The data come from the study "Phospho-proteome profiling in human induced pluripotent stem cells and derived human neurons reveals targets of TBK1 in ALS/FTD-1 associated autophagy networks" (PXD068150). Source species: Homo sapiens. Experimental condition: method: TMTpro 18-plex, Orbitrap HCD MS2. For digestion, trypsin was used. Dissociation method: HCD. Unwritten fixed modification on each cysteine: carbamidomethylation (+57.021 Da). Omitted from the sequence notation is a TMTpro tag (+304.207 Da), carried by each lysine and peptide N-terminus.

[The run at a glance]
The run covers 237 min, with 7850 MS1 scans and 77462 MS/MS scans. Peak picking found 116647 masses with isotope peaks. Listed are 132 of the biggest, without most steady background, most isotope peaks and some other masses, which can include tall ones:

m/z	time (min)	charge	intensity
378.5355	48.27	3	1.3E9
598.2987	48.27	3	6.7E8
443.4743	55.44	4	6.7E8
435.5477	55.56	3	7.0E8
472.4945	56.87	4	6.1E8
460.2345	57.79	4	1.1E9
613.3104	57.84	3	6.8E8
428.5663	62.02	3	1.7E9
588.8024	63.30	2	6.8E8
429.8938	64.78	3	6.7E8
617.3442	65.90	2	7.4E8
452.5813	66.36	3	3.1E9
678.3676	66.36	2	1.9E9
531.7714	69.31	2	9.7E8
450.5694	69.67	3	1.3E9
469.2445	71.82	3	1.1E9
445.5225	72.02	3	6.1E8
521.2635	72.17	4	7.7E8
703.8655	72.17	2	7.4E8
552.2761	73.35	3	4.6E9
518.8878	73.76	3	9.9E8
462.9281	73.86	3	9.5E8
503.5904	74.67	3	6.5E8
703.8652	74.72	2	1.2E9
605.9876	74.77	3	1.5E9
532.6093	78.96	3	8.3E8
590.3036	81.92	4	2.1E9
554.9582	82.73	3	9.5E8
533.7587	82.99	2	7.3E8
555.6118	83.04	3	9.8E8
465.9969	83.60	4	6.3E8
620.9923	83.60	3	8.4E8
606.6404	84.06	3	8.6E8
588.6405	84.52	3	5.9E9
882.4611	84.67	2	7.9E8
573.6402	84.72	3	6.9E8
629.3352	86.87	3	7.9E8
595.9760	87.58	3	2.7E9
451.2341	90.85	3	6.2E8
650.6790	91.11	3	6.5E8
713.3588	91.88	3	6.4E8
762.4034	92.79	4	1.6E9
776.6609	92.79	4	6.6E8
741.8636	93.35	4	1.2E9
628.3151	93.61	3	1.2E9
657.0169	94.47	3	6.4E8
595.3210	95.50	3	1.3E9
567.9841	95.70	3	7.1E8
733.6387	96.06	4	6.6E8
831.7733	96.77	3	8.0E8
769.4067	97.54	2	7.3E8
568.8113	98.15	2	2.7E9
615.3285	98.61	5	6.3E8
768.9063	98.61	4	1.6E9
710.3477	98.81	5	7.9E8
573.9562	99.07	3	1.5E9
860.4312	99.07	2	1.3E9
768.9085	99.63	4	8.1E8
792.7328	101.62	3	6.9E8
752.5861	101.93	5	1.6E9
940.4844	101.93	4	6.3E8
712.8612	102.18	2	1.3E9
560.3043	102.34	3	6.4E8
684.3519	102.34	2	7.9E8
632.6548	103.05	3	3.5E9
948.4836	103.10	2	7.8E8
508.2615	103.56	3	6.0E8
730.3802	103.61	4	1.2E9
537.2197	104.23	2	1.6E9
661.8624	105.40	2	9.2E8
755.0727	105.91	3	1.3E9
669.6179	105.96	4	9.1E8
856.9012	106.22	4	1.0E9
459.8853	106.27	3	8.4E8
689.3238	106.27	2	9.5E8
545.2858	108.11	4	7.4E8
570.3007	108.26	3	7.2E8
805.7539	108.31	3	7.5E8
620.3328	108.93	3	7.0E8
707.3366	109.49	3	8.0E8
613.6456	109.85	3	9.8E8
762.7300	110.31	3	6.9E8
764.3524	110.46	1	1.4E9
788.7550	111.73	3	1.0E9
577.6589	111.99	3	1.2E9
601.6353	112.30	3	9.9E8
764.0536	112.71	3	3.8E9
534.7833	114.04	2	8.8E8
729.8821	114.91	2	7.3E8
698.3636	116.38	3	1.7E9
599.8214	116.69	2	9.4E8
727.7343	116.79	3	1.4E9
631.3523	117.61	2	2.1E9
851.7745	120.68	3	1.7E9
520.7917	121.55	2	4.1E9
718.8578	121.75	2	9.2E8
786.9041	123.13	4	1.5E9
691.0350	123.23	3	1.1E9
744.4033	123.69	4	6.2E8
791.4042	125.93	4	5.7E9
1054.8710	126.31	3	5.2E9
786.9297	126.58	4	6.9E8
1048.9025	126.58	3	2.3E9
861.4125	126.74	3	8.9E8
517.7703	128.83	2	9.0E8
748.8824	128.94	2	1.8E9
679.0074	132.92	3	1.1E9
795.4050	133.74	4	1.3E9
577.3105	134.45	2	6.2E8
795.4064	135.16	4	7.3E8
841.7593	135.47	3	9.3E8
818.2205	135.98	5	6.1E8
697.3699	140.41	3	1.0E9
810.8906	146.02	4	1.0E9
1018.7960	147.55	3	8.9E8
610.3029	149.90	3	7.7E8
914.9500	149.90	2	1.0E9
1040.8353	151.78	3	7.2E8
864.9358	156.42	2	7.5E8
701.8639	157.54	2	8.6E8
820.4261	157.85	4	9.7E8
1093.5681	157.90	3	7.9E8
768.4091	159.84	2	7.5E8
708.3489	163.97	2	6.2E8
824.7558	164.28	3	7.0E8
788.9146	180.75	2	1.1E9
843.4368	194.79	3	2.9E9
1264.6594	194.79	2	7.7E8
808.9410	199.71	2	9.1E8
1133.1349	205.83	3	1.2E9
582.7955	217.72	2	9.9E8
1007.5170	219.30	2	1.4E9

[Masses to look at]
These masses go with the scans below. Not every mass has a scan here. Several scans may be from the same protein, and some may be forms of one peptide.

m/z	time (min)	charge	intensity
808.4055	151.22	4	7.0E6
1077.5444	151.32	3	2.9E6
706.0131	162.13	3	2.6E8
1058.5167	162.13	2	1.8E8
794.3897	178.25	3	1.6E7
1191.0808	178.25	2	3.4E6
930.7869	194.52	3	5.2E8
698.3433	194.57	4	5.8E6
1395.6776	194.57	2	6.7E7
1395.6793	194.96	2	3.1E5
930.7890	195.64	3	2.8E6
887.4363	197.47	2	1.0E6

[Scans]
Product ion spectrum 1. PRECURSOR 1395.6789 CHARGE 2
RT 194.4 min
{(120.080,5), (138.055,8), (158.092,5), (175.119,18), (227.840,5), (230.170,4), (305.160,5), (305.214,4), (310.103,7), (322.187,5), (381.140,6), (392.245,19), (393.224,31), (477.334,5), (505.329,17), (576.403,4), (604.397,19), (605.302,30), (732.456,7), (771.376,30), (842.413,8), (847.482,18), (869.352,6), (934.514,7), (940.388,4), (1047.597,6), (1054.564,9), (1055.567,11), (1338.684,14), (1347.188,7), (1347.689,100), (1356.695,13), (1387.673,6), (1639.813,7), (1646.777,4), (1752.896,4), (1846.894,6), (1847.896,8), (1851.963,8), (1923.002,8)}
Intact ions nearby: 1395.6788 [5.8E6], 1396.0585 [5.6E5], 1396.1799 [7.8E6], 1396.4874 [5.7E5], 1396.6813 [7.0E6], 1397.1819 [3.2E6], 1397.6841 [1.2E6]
First choice: SLVQDSLSTNSSDLVAPS(ph)PDAFR
Posterior probability: 99%
Close rivals: none
Assigned peaks:
{(120.080,5) = immonium F, (138.055,8) = none, (158.092,5) = y1-NH3+, (175.119,18) = y1+, (227.840,5) = none, (230.170,4) = none, (305.160,5) = y2-NH3+, (305.214,4) = tag ion, (310.103,7) = none, (322.187,5) = y2+, (381.140,6) = none, (392.245,19) = b1+, (393.224,31) = y3+, (477.334,5) = a2+, (505.329,17) = b2+, (576.403,4) = a3+, (604.397,19) = b3+, (605.302,30) = y5+, (732.456,7) = b4+, (771.376,30) = y7-H3PO4+, (842.413,8) = y8-H3PO4+, (847.482,18) = b5+, (869.352,6) = y7+, (934.514,7) = b6+, (940.388,4) = y8+, (1047.597,6) = b7+, (1054.564,9) = y10-H3PO4+, (1055.567,11) = y10-H3PO4+ M+1, (1338.684,14) = none, (1347.188,7) = none, (1347.689,100) = none, (1356.695,13) = none, (1387.673,6) = none, (1639.813,7) = none, (1646.777,4) = none, (1752.896,4) = none, (1846.894,6) = none, (1847.896,8) = none, (1851.963,8) = none, (1923.002,8) = none}

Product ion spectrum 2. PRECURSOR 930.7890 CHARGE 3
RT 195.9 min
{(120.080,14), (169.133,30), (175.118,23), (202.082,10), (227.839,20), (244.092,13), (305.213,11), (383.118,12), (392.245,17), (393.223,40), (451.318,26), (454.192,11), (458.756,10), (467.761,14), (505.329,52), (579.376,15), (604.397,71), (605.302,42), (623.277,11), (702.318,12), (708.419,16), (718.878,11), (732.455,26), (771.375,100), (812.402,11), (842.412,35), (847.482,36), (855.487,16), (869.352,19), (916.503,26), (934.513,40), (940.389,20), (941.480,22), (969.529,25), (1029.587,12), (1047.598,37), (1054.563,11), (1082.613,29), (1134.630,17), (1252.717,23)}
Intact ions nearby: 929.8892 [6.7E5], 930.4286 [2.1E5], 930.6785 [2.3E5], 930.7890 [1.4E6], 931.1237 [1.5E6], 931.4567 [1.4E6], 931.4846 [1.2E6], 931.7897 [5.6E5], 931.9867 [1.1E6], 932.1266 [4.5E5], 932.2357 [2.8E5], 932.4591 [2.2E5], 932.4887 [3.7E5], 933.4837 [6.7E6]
Same neutral mass as scan 1, in a different charge state, but 2 min later. Shared peaks include scan 1's b5+, b6+, b7+, y1+, y3+, y5+, y7+ and y8+.
First choice: SLVQDSLSTNSSDLVAPS(ph)PDAFR
Posterior probability: 99%
Close rivals: none
Assigned peaks:
{(120.080,14) = immonium F, (169.133,30) = none, (175.118,23) = y1+, (202.082,10) = internal-NS, (227.839,20) = none, (244.092,13) = internal-QD, (305.213,11) = tag ion, (383.118,12) = none, (392.245,17) = b1+, (393.223,40) = y3+, (451.318,26) = none, (454.192,11) = none, (458.756,10) = none, (467.761,14) = none, (505.329,52) = b2+, (579.376,15) = none, (604.397,71) = b3+, (605.302,42) = y5+, (623.277,11) = none, (702.318,12) = none, (708.419,16) = none, (718.878,11) = none, (732.455,26) = b4+, (771.375,100) = y7-H3PO4+, (812.402,11) = none, (842.412,35) = y8-H3PO4+, (847.482,36) = b5+, (855.487,16) = none, (869.352,19) = y7+, (916.503,26) = b6-H2O+, (934.513,40) = b6+, (940.389,20) = y8+, (941.480,22) = y9-H3PO4+, (969.529,25) = none, (1029.587,12) = b7-H2O+, (1047.598,37) = b7+, (1054.563,11) = y10-H3PO4+, (1082.613,29) = none, (1134.630,17) = b8+, (1252.717,23) = none}

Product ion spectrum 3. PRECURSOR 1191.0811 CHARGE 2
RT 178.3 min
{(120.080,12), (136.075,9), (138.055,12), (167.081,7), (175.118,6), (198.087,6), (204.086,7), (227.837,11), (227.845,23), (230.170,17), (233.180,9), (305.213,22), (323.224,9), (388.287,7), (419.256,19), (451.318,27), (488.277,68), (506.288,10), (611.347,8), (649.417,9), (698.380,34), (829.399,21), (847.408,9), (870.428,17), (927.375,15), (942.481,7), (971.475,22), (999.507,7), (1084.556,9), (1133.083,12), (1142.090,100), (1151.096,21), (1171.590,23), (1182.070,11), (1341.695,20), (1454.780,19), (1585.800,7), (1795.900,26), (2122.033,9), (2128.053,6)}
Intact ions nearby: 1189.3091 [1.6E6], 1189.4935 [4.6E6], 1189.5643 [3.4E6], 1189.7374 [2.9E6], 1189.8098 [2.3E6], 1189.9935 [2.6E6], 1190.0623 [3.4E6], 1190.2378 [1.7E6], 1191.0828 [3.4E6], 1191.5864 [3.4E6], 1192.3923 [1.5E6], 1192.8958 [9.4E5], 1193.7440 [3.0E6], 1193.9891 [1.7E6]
First choice: NS(ph)PEDLGLSLTGDSCK
Posterior probability: 99%
Close rivals: none
Assigned peaks:
{(120.080,12) = none, (136.075,9) = none, (138.055,12) = none, (167.081,7) = none, (175.118,6) = none, (198.087,6) = none, (204.086,7) = none, (227.837,11) = none, (227.845,23) = none, (230.170,17) = none, (233.180,9) = none, (305.213,22) = tag ion, (323.224,9) = none, (388.287,7) = none, (419.256,19) = b1+, (451.318,27) = y1+, (488.277,68) = b2-H3PO4+, (506.288,10) = none, (611.347,8) = y2+, (649.417,9) = none, (698.380,34) = y3+, (829.399,21) = b5-H3PO4+, (847.408,9) = none, (870.428,17) = y5+, (927.375,15) = b5+, (942.481,7) = b6-H3PO4+, (971.475,22) = y6+, (999.507,7) = b7-H3PO4+, (1084.556,9) = y7+, (1133.083,12) = none, (1142.090,100) = precursor-H3PO4++, (1151.096,21) = none, (1171.590,23) = y8+, (1182.070,11) = precursor-H2O++, (1341.695,20) = y10+, (1454.780,19) = y11+, (1585.800,7) = b13-H3PO4+, (1795.900,26) = y14+, (2122.033,9) = none, (2128.053,6) = none}

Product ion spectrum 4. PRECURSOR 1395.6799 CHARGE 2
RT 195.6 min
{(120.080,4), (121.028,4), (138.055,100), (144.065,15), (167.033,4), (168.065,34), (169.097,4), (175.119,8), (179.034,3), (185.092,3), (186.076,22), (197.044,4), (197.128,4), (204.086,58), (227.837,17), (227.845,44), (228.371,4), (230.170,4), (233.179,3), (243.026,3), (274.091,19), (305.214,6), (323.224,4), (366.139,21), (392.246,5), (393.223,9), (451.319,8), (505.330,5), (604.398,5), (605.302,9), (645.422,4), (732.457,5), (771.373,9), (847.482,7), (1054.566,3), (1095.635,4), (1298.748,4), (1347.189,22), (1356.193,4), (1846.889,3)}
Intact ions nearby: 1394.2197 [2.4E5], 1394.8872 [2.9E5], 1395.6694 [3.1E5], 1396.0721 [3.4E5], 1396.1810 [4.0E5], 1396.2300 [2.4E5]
Same neutral mass as scan 2, in a different charge state and at about the same time. Shared peaks include that scan's b1+, b2+, b3+, b4+, b5+, y1+, y3+ and y5+.
First choice: SLVQDSLSTNSSDLVAPS(ph)PDAFR
Posterior probability: 90%
Close rivals: none
Assigned peaks:
{(120.080,4) = immonium F, (121.028,4) = none, (138.055,100) = none, (144.065,15) = none, (167.033,4) = none, (168.065,34) = none, (169.097,4) = none, (175.119,8) = y1+, (179.034,3) = none, (185.092,3) = none, (186.076,22) = none, (197.044,4) = none, (197.128,4) = none, (204.086,58) = none, (227.837,17) = none, (227.845,44) = none, (228.371,4) = none, (230.170,4) = none, (233.179,3) = none, (243.026,3) = none, (274.091,19) = none, (305.214,6) = tag ion, (323.224,4) = none, (366.139,21) = none, (392.246,5) = b1+, (393.223,9) = y3+, (451.319,8) = none, (505.330,5) = b2+, (604.398,5) = b3+, (605.302,9) = y5+, (645.422,4) = none, (732.457,5) = b4+, (771.373,9) = y7-H3PO4+, (847.482,7) = b5+, (1054.566,3) = y10-H3PO4+, (1095.635,4) = none, (1298.748,4) = none, (1347.189,22) = none, (1356.193,4) = none, (1846.889,3) = none}

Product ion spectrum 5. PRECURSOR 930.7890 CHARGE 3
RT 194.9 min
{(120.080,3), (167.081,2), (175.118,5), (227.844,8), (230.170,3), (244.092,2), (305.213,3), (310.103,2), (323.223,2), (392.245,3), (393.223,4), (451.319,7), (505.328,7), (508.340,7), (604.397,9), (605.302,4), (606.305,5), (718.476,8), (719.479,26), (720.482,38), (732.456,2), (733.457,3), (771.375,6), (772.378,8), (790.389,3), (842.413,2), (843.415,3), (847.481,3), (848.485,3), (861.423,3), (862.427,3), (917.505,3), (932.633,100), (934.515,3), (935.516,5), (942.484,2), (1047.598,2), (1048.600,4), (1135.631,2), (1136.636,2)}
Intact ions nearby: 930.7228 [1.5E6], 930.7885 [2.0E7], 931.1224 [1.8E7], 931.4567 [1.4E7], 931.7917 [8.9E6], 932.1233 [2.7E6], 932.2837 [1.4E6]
Same precursor as scan 2. Shared peaks include scan 2's b3+, b4+, b5+, b6+, b7+, y1+, y3+ and y5+.
First choice: SLVQDSLSTNSSDLVAPS(ph)PDAFR
Posterior probability: 95%
Close rivals: none
Assigned peaks:
{(120.080,3) = immonium F, (167.081,2) = none, (175.118,5) = y1+, (227.844,8) = none, (230.170,3) = none, (244.092,2) = none, (305.213,3) = tag ion, (310.103,2) = none, (323.223,2) = none, (392.245,3) = b1+, (393.223,4) = y3+, (451.319,7) = none, (505.328,7) = b2+, (508.340,7) = none, (604.397,9) = b3+, (605.302,4) = y5+, (606.305,5) = none, (718.476,8) = none, (719.479,26) = none, (720.482,38) = none, (732.456,2) = b4+, (733.457,3) = none, (771.375,6) = y7-H3PO4+, (772.378,8) = none, (790.389,3) = none, (842.413,2) = y8-H3PO4+, (843.415,3) = none, (847.481,3) = b5+, (848.485,3) = b5+ M+1, (861.423,3) = none, (862.427,3) = none, (917.505,3) = none, (932.633,100) = none, (934.515,3) = b6+, (935.516,5) = none, (942.484,2) = none, (1047.598,2) = b7+, (1048.600,4) = none, (1135.631,2) = none, (1136.636,2) = none}

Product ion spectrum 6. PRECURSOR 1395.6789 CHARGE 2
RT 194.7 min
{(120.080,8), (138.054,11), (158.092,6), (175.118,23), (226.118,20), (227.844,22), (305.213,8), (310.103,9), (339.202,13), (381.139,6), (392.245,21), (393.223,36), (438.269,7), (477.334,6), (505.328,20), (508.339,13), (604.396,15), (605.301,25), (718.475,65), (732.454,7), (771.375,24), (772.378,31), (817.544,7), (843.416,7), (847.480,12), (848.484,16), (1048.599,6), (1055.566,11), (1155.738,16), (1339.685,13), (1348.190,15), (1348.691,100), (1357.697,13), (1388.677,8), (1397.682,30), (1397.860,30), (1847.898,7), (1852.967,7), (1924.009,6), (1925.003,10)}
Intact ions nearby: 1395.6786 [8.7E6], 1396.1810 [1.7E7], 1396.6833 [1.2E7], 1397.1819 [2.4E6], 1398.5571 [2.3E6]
The same precursor as scan 1 and at about the same time. Recurring here: scan 1's b1+, b2+, b3+, b4+, b5+, y1+, y3+ and y5+.
First choice: SLVQDSLSTNSSDLVAPS(ph)PDAFR
Posterior probability: 75%
Close rivals: SLVQDS(ph)LSTNSSDLVAPSPDAFR, 5%
Assigned peaks, assuming the first:
{(120.080,8) = immonium F, (138.054,11) = none, (158.092,6) = y1-NH3+, (175.118,23) = y1+, (226.118,20) = none, (227.844,22) = none, (305.213,8) = tag ion, (310.103,9) = none, (339.202,13) = none, (381.139,6) = none, (392.245,21) = b1+, (393.223,36) = y3+, (438.269,7) = none, (477.334,6) = a2+, (505.328,20) = b2+, (508.339,13) = none, (604.396,15) = b3+, (605.301,25) = y5+, (718.475,65) = none, (732.454,7) = b4+, (771.375,24) = y7-H3PO4+, (772.378,31) = none, (817.544,7) = none, (843.416,7) = none, (847.480,12) = b5+, (848.484,16) = none, (1048.599,6) = none, (1055.566,11) = none, (1155.738,16) = none, (1339.685,13) = none, (1348.190,15) = none, (1348.691,100) = none, (1357.697,13) = none, (1388.677,8) = none, (1397.682,30) = none, (1397.860,30) = none, (1847.898,7) = none, (1852.967,7) = none, (1924.009,6) = none, (1925.003,10) = none}

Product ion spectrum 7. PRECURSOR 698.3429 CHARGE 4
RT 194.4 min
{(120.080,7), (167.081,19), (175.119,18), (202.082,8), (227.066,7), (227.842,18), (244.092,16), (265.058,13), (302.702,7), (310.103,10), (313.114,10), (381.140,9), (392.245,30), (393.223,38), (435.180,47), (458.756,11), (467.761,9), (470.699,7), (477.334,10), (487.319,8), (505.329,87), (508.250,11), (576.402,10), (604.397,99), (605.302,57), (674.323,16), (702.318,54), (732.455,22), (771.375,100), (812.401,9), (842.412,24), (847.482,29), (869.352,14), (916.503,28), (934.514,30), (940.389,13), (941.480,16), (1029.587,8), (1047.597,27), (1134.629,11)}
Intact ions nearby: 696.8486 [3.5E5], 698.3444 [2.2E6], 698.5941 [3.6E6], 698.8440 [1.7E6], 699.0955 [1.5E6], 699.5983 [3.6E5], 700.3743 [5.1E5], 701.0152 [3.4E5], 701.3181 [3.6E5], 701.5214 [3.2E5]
Same neutral mass as scan 1, in a different charge state and at about the same time. Recurring here: that scan's b5+, b6+, b7+, y1+, y3+, y5+, y7+ and y8+.
First choice: SLVQDSLSTNSSDLVAPS(ph)PDAFR
Posterior probability: 99%
Close rivals: none
Assigned peaks:
{(120.080,7) = immonium F, (167.081,19) = none, (175.119,18) = y1+, (202.082,8) = internal-NS, (227.066,7) = none, (227.842,18) = none, (244.092,16) = internal-QD, (265.058,13) = internal-PS(ph), (302.702,7) = none, (310.103,10) = none, (313.114,10) = none, (381.140,9) = none, (392.245,30) = b1+, (393.223,38) = y3+, (435.180,47) = y7++, (458.756,11) = none, (467.761,9) = none, (470.699,7) = y8++, (477.334,10) = a2+, (487.319,8) = b2-H2O+, (505.329,87) = b2+, (508.250,11) = y4+, (576.402,10) = a3+, (604.397,99) = b3+, (605.302,57) = y5+, (674.323,16) = y6-H3PO4+, (702.318,54) = none, (732.455,22) = b4+, (771.375,100) = y7-H3PO4+, (812.401,9) = none, (842.412,24) = y8-H3PO4+, (847.482,29) = b5+, (869.352,14) = y7+, (916.503,28) = b6-H2O+, (934.514,30) = b6+, (940.389,13) = y8+, (941.480,16) = y9-H3PO4+, (1029.587,8) = b7-H2O+, (1047.597,27) = b7+, (1134.629,11) = b8+}

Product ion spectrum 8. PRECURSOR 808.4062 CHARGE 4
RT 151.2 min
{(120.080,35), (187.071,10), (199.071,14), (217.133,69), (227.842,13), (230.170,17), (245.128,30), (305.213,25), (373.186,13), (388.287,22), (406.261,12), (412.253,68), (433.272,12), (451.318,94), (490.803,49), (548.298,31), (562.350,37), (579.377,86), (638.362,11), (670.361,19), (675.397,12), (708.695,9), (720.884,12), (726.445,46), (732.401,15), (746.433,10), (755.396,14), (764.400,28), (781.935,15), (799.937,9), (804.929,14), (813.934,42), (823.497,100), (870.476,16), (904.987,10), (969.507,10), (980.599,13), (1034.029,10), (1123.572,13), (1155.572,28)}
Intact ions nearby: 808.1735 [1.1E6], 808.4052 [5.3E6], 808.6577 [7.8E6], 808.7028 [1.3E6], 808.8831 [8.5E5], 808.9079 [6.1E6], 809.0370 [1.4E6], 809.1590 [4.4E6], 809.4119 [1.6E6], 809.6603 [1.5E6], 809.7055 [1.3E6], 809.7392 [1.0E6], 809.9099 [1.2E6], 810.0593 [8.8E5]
First choice: QDKPM(ox)DTSVLS(ph)EEGGEPFQK
Posterior probability: 85%
Close rivals: QDKPM(ox)DTS(ph)VLSEEGGEPFQK, 10%
Assigned peaks, assuming the first:
{(120.080,35) = immonium F, (187.071,10) = internal-EG, (199.071,14) = none, (217.133,69) = internal-PF-CO, (227.842,13) = none, (230.170,17) = none, (245.128,30) = internal-PF, (305.213,25) = tag ion, (373.186,13) = internal-PFQ, (388.287,22) = none, (406.261,12) = none, (412.253,68) = y4++, (433.272,12) = b1+, (451.318,94) = y1+, (490.803,49) = b3++, (548.298,31) = b2+, (562.350,37) = y2-NH3+, (579.377,86) = y2+, (638.362,11) = none, (670.361,19) = b6++, (675.397,12) = none, (708.695,9) = none, (720.884,12) = b7++, (726.445,46) = y3+, (732.401,15) = none, (746.433,10) = none, (755.396,14) = b8-H2O++, (764.400,28) = b8++, (781.935,15) = none, (799.937,9) = none, (804.929,14) = b9-H2O++, (813.934,42) = b9++, (823.497,100) = y4+, (870.476,16) = b10++, (904.987,10) = b11-H3PO4++, (969.507,10) = b12-H3PO4++, (980.599,13) = b3+, (1034.029,10) = b13-H3PO4++, (1123.572,13) = none, (1155.572,28) = b16-H3PO4++}

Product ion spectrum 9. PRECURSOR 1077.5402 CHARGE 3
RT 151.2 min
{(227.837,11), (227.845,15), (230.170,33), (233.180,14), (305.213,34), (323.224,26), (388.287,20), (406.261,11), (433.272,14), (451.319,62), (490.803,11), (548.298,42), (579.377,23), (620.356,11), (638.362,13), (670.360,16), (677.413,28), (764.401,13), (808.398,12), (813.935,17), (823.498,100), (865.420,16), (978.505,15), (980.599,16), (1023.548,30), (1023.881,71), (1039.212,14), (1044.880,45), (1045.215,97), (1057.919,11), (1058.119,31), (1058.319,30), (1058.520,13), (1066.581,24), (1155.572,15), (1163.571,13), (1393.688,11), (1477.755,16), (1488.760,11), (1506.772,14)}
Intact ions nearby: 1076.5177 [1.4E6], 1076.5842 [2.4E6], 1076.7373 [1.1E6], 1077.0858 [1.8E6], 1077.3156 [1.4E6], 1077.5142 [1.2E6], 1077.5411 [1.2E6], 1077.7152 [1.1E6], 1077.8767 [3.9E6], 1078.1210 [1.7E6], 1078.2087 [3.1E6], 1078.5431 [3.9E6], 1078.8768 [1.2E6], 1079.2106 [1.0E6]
Same neutral mass as scan 8, at another charge and at about the same time. The peaks in common include scan 8's b3+, b3++, b6++, b8++, b9++, y1+, y2+ and y4+.
First choice: QDKPM(ox)DTSVLS(ph)EEGGEPFQK
Posterior probability: 99%
Close rivals: none
Assigned peaks:
{(227.837,11) = none, (227.845,15) = none, (230.170,33) = none, (233.180,14) = none, (305.213,34) = tag ion, (323.224,26) = none, (388.287,20) = none, (406.261,11) = none, (433.272,14) = b1+, (451.319,62) = y1+, (490.803,11) = b3++, (548.298,42) = b2+, (579.377,23) = y2+, (620.356,11) = none, (638.362,13) = none, (670.360,16) = b6++, (677.413,28) = none, (764.401,13) = b8++, (808.398,12) = none, (813.935,17) = b9++, (823.498,100) = y4+, (865.420,16) = none, (978.505,15) = none, (980.599,16) = b3+, (1023.548,30) = none, (1023.881,71) = none, (1039.212,14) = none, (1044.880,45) = precursor-H3PO4+++, (1045.215,97) = precursor-H3PO4+++ M+1, (1057.919,11) = none, (1058.119,31) = none, (1058.319,30) = none, (1058.520,13) = none, (1066.581,24) = y7+, (1155.572,15) = b16-H3PO4++, (1163.571,13) = none, (1393.688,11) = y10-H3PO4+, (1477.755,16) = none, (1488.760,11) = none, (1506.772,14) = y11-H3PO4+}

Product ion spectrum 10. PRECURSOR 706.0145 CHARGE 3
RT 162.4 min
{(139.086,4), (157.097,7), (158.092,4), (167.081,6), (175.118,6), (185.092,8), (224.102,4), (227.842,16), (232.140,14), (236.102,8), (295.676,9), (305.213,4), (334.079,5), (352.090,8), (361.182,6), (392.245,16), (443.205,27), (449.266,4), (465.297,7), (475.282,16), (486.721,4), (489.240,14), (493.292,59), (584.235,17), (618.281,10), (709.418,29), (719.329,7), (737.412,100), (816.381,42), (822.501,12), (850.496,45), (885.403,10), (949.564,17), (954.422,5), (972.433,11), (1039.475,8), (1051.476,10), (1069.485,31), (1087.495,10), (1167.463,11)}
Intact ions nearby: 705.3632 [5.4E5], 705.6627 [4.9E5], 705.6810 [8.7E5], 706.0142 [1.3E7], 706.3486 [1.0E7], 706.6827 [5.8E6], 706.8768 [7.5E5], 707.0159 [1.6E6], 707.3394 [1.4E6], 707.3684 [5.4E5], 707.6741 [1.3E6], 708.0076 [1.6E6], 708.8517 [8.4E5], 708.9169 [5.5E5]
First choice: STPFIVPSS(ph)PTEQEGR
Posterior probability: 99%
Close rivals: none
Assigned peaks:
{(139.086,4) = none, (157.097,7) = internal-PS-CO, (158.092,4) = y1-NH3+, (167.081,6) = internal-PS-H2O, (175.118,6) = y1+, (185.092,8) = internal-PS, (224.102,4) = none, (227.842,16) = none, (232.140,14) = y2+, (236.102,8) = none, (295.676,9) = none, (305.213,4) = tag ion, (334.079,5) = internal-PSS(ph)-H2O, (352.090,8) = internal-PSS(ph), (361.182,6) = y3+, (392.245,16) = b1+, (443.205,27) = y8-H3PO4++, (449.266,4) = none, (465.297,7) = a2+, (475.282,16) = b2-H2O+, (486.721,4) = y9-H3PO4++, (489.240,14) = y4+, (493.292,59) = b2+, (584.235,17) = y10++, (618.281,10) = y5+, (709.418,29) = a4+, (719.329,7) = y6+, (737.412,100) = b4+, (816.381,42) = y7+, (822.501,12) = a5+, (850.496,45) = b5+, (885.403,10) = y8-H3PO4+, (949.564,17) = b6+, (954.422,5) = none, (972.433,11) = y9-H3PO4+, (1039.475,8) = none, (1051.476,10) = none, (1069.485,31) = y10-H3PO4+, (1087.495,10) = none, (1167.463,11) = y10+}

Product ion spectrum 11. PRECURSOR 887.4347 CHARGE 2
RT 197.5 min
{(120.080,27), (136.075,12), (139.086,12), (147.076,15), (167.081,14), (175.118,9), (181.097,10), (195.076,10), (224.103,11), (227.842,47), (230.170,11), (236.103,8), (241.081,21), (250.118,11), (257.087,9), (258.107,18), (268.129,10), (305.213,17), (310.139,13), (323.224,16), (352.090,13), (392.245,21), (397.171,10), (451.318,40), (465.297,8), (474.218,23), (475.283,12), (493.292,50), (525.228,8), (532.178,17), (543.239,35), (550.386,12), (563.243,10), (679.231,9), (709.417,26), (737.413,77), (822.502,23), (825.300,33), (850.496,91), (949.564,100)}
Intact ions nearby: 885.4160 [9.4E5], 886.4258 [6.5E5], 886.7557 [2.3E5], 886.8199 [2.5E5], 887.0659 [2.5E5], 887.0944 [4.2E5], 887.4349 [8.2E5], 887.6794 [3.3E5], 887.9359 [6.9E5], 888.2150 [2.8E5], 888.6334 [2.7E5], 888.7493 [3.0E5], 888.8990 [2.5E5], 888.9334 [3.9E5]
Against scan 10, the neutral mass is about 342.17 Da lighter. Recurring here: scan 10's b1+, b2+, b4+, b5+ and b6+. Shifted by that mass: scan 10's y4+ to 147.08 (y1+ here), y7+ to 474.22 (y4+ here), y10+ to 825.30 (y7+ here).
First choice: STPFIVPSS(ph)PTEQ
Posterior probability: 95%
Close rivals: none
Assigned peaks:
{(120.080,27) = immonium F, (136.075,12) = none, (139.086,12) = none, (147.076,15) = y1+, (167.081,14) = none, (175.118,9) = none, (181.097,10) = none, (195.076,10) = none, (224.103,11) = none, (227.842,47) = none, (230.170,11) = none, (236.103,8) = none, (241.081,21) = none, (250.118,11) = none, (257.087,9) = none, (258.107,18) = y2-H2O+, (268.129,10) = none, (305.213,17) = tag ion, (310.139,13) = none, (323.224,16) = none, (352.090,13) = internal-PSS(ph), (392.245,21) = b1+, (397.171,10) = none, (451.318,40) = none, (465.297,8) = a2+, (474.218,23) = y4+, (475.283,12) = b2-H2O+, (493.292,50) = b2+, (525.228,8) = none, (532.178,17) = none, (543.239,35) = y5-H3PO4+, (550.386,12) = none, (563.243,10) = none, (679.231,9) = internal-PSS(ph)PTE, (709.417,26) = a4+, (737.413,77) = b4+, (822.502,23) = a5+, (825.300,33) = y7+, (850.496,91) = b5+, (949.564,100) = b6+}

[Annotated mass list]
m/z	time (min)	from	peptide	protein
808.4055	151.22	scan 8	QDKPM(ox)DTSVLS(ph)EEGGEPFQK (site uncertain)	TP53BP1
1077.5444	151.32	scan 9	QDKPM(ox)DTSVLS(ph)EEGGEPFQK	TP53BP1
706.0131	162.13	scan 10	STPFIVPSS(ph)PTEQEGR	TP53BP1
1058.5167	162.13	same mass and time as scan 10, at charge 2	STPFIVPSS(ph)PTEQEGR	TP53BP1
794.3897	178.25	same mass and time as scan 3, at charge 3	NS(ph)PEDLGLSLTGDSCK	TP53BP1
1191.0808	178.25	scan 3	NS(ph)PEDLGLSLTGDSCK	TP53BP1
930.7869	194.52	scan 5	SLVQDSLSTNSSDLVAPS(ph)PDAFR	TP53BP1
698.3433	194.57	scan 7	SLVQDSLSTNSSDLVAPS(ph)PDAFR	TP53BP1
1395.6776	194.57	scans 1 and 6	SLVQDSLSTNSSDLVAPS(ph)PDAFR	TP53BP1
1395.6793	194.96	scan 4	SLVQDSLSTNSSDLVAPS(ph)PDAFR	TP53BP1
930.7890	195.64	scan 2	SLVQDSLSTNSSDLVAPS(ph)PDAFR	TP53BP1
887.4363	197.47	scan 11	STPFIVPSS(ph)PTEQ	TP53BP1

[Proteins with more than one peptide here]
- Scans 1, 2, 3, 4, 5, 7, 8, 9, 10 and 11: 5 peptides of TP53-binding protein 1 (TP53BP1, Q12888). These scans cover residues 349-407 and 499-514 of its 1972 residues. Scan 6 may belong here too.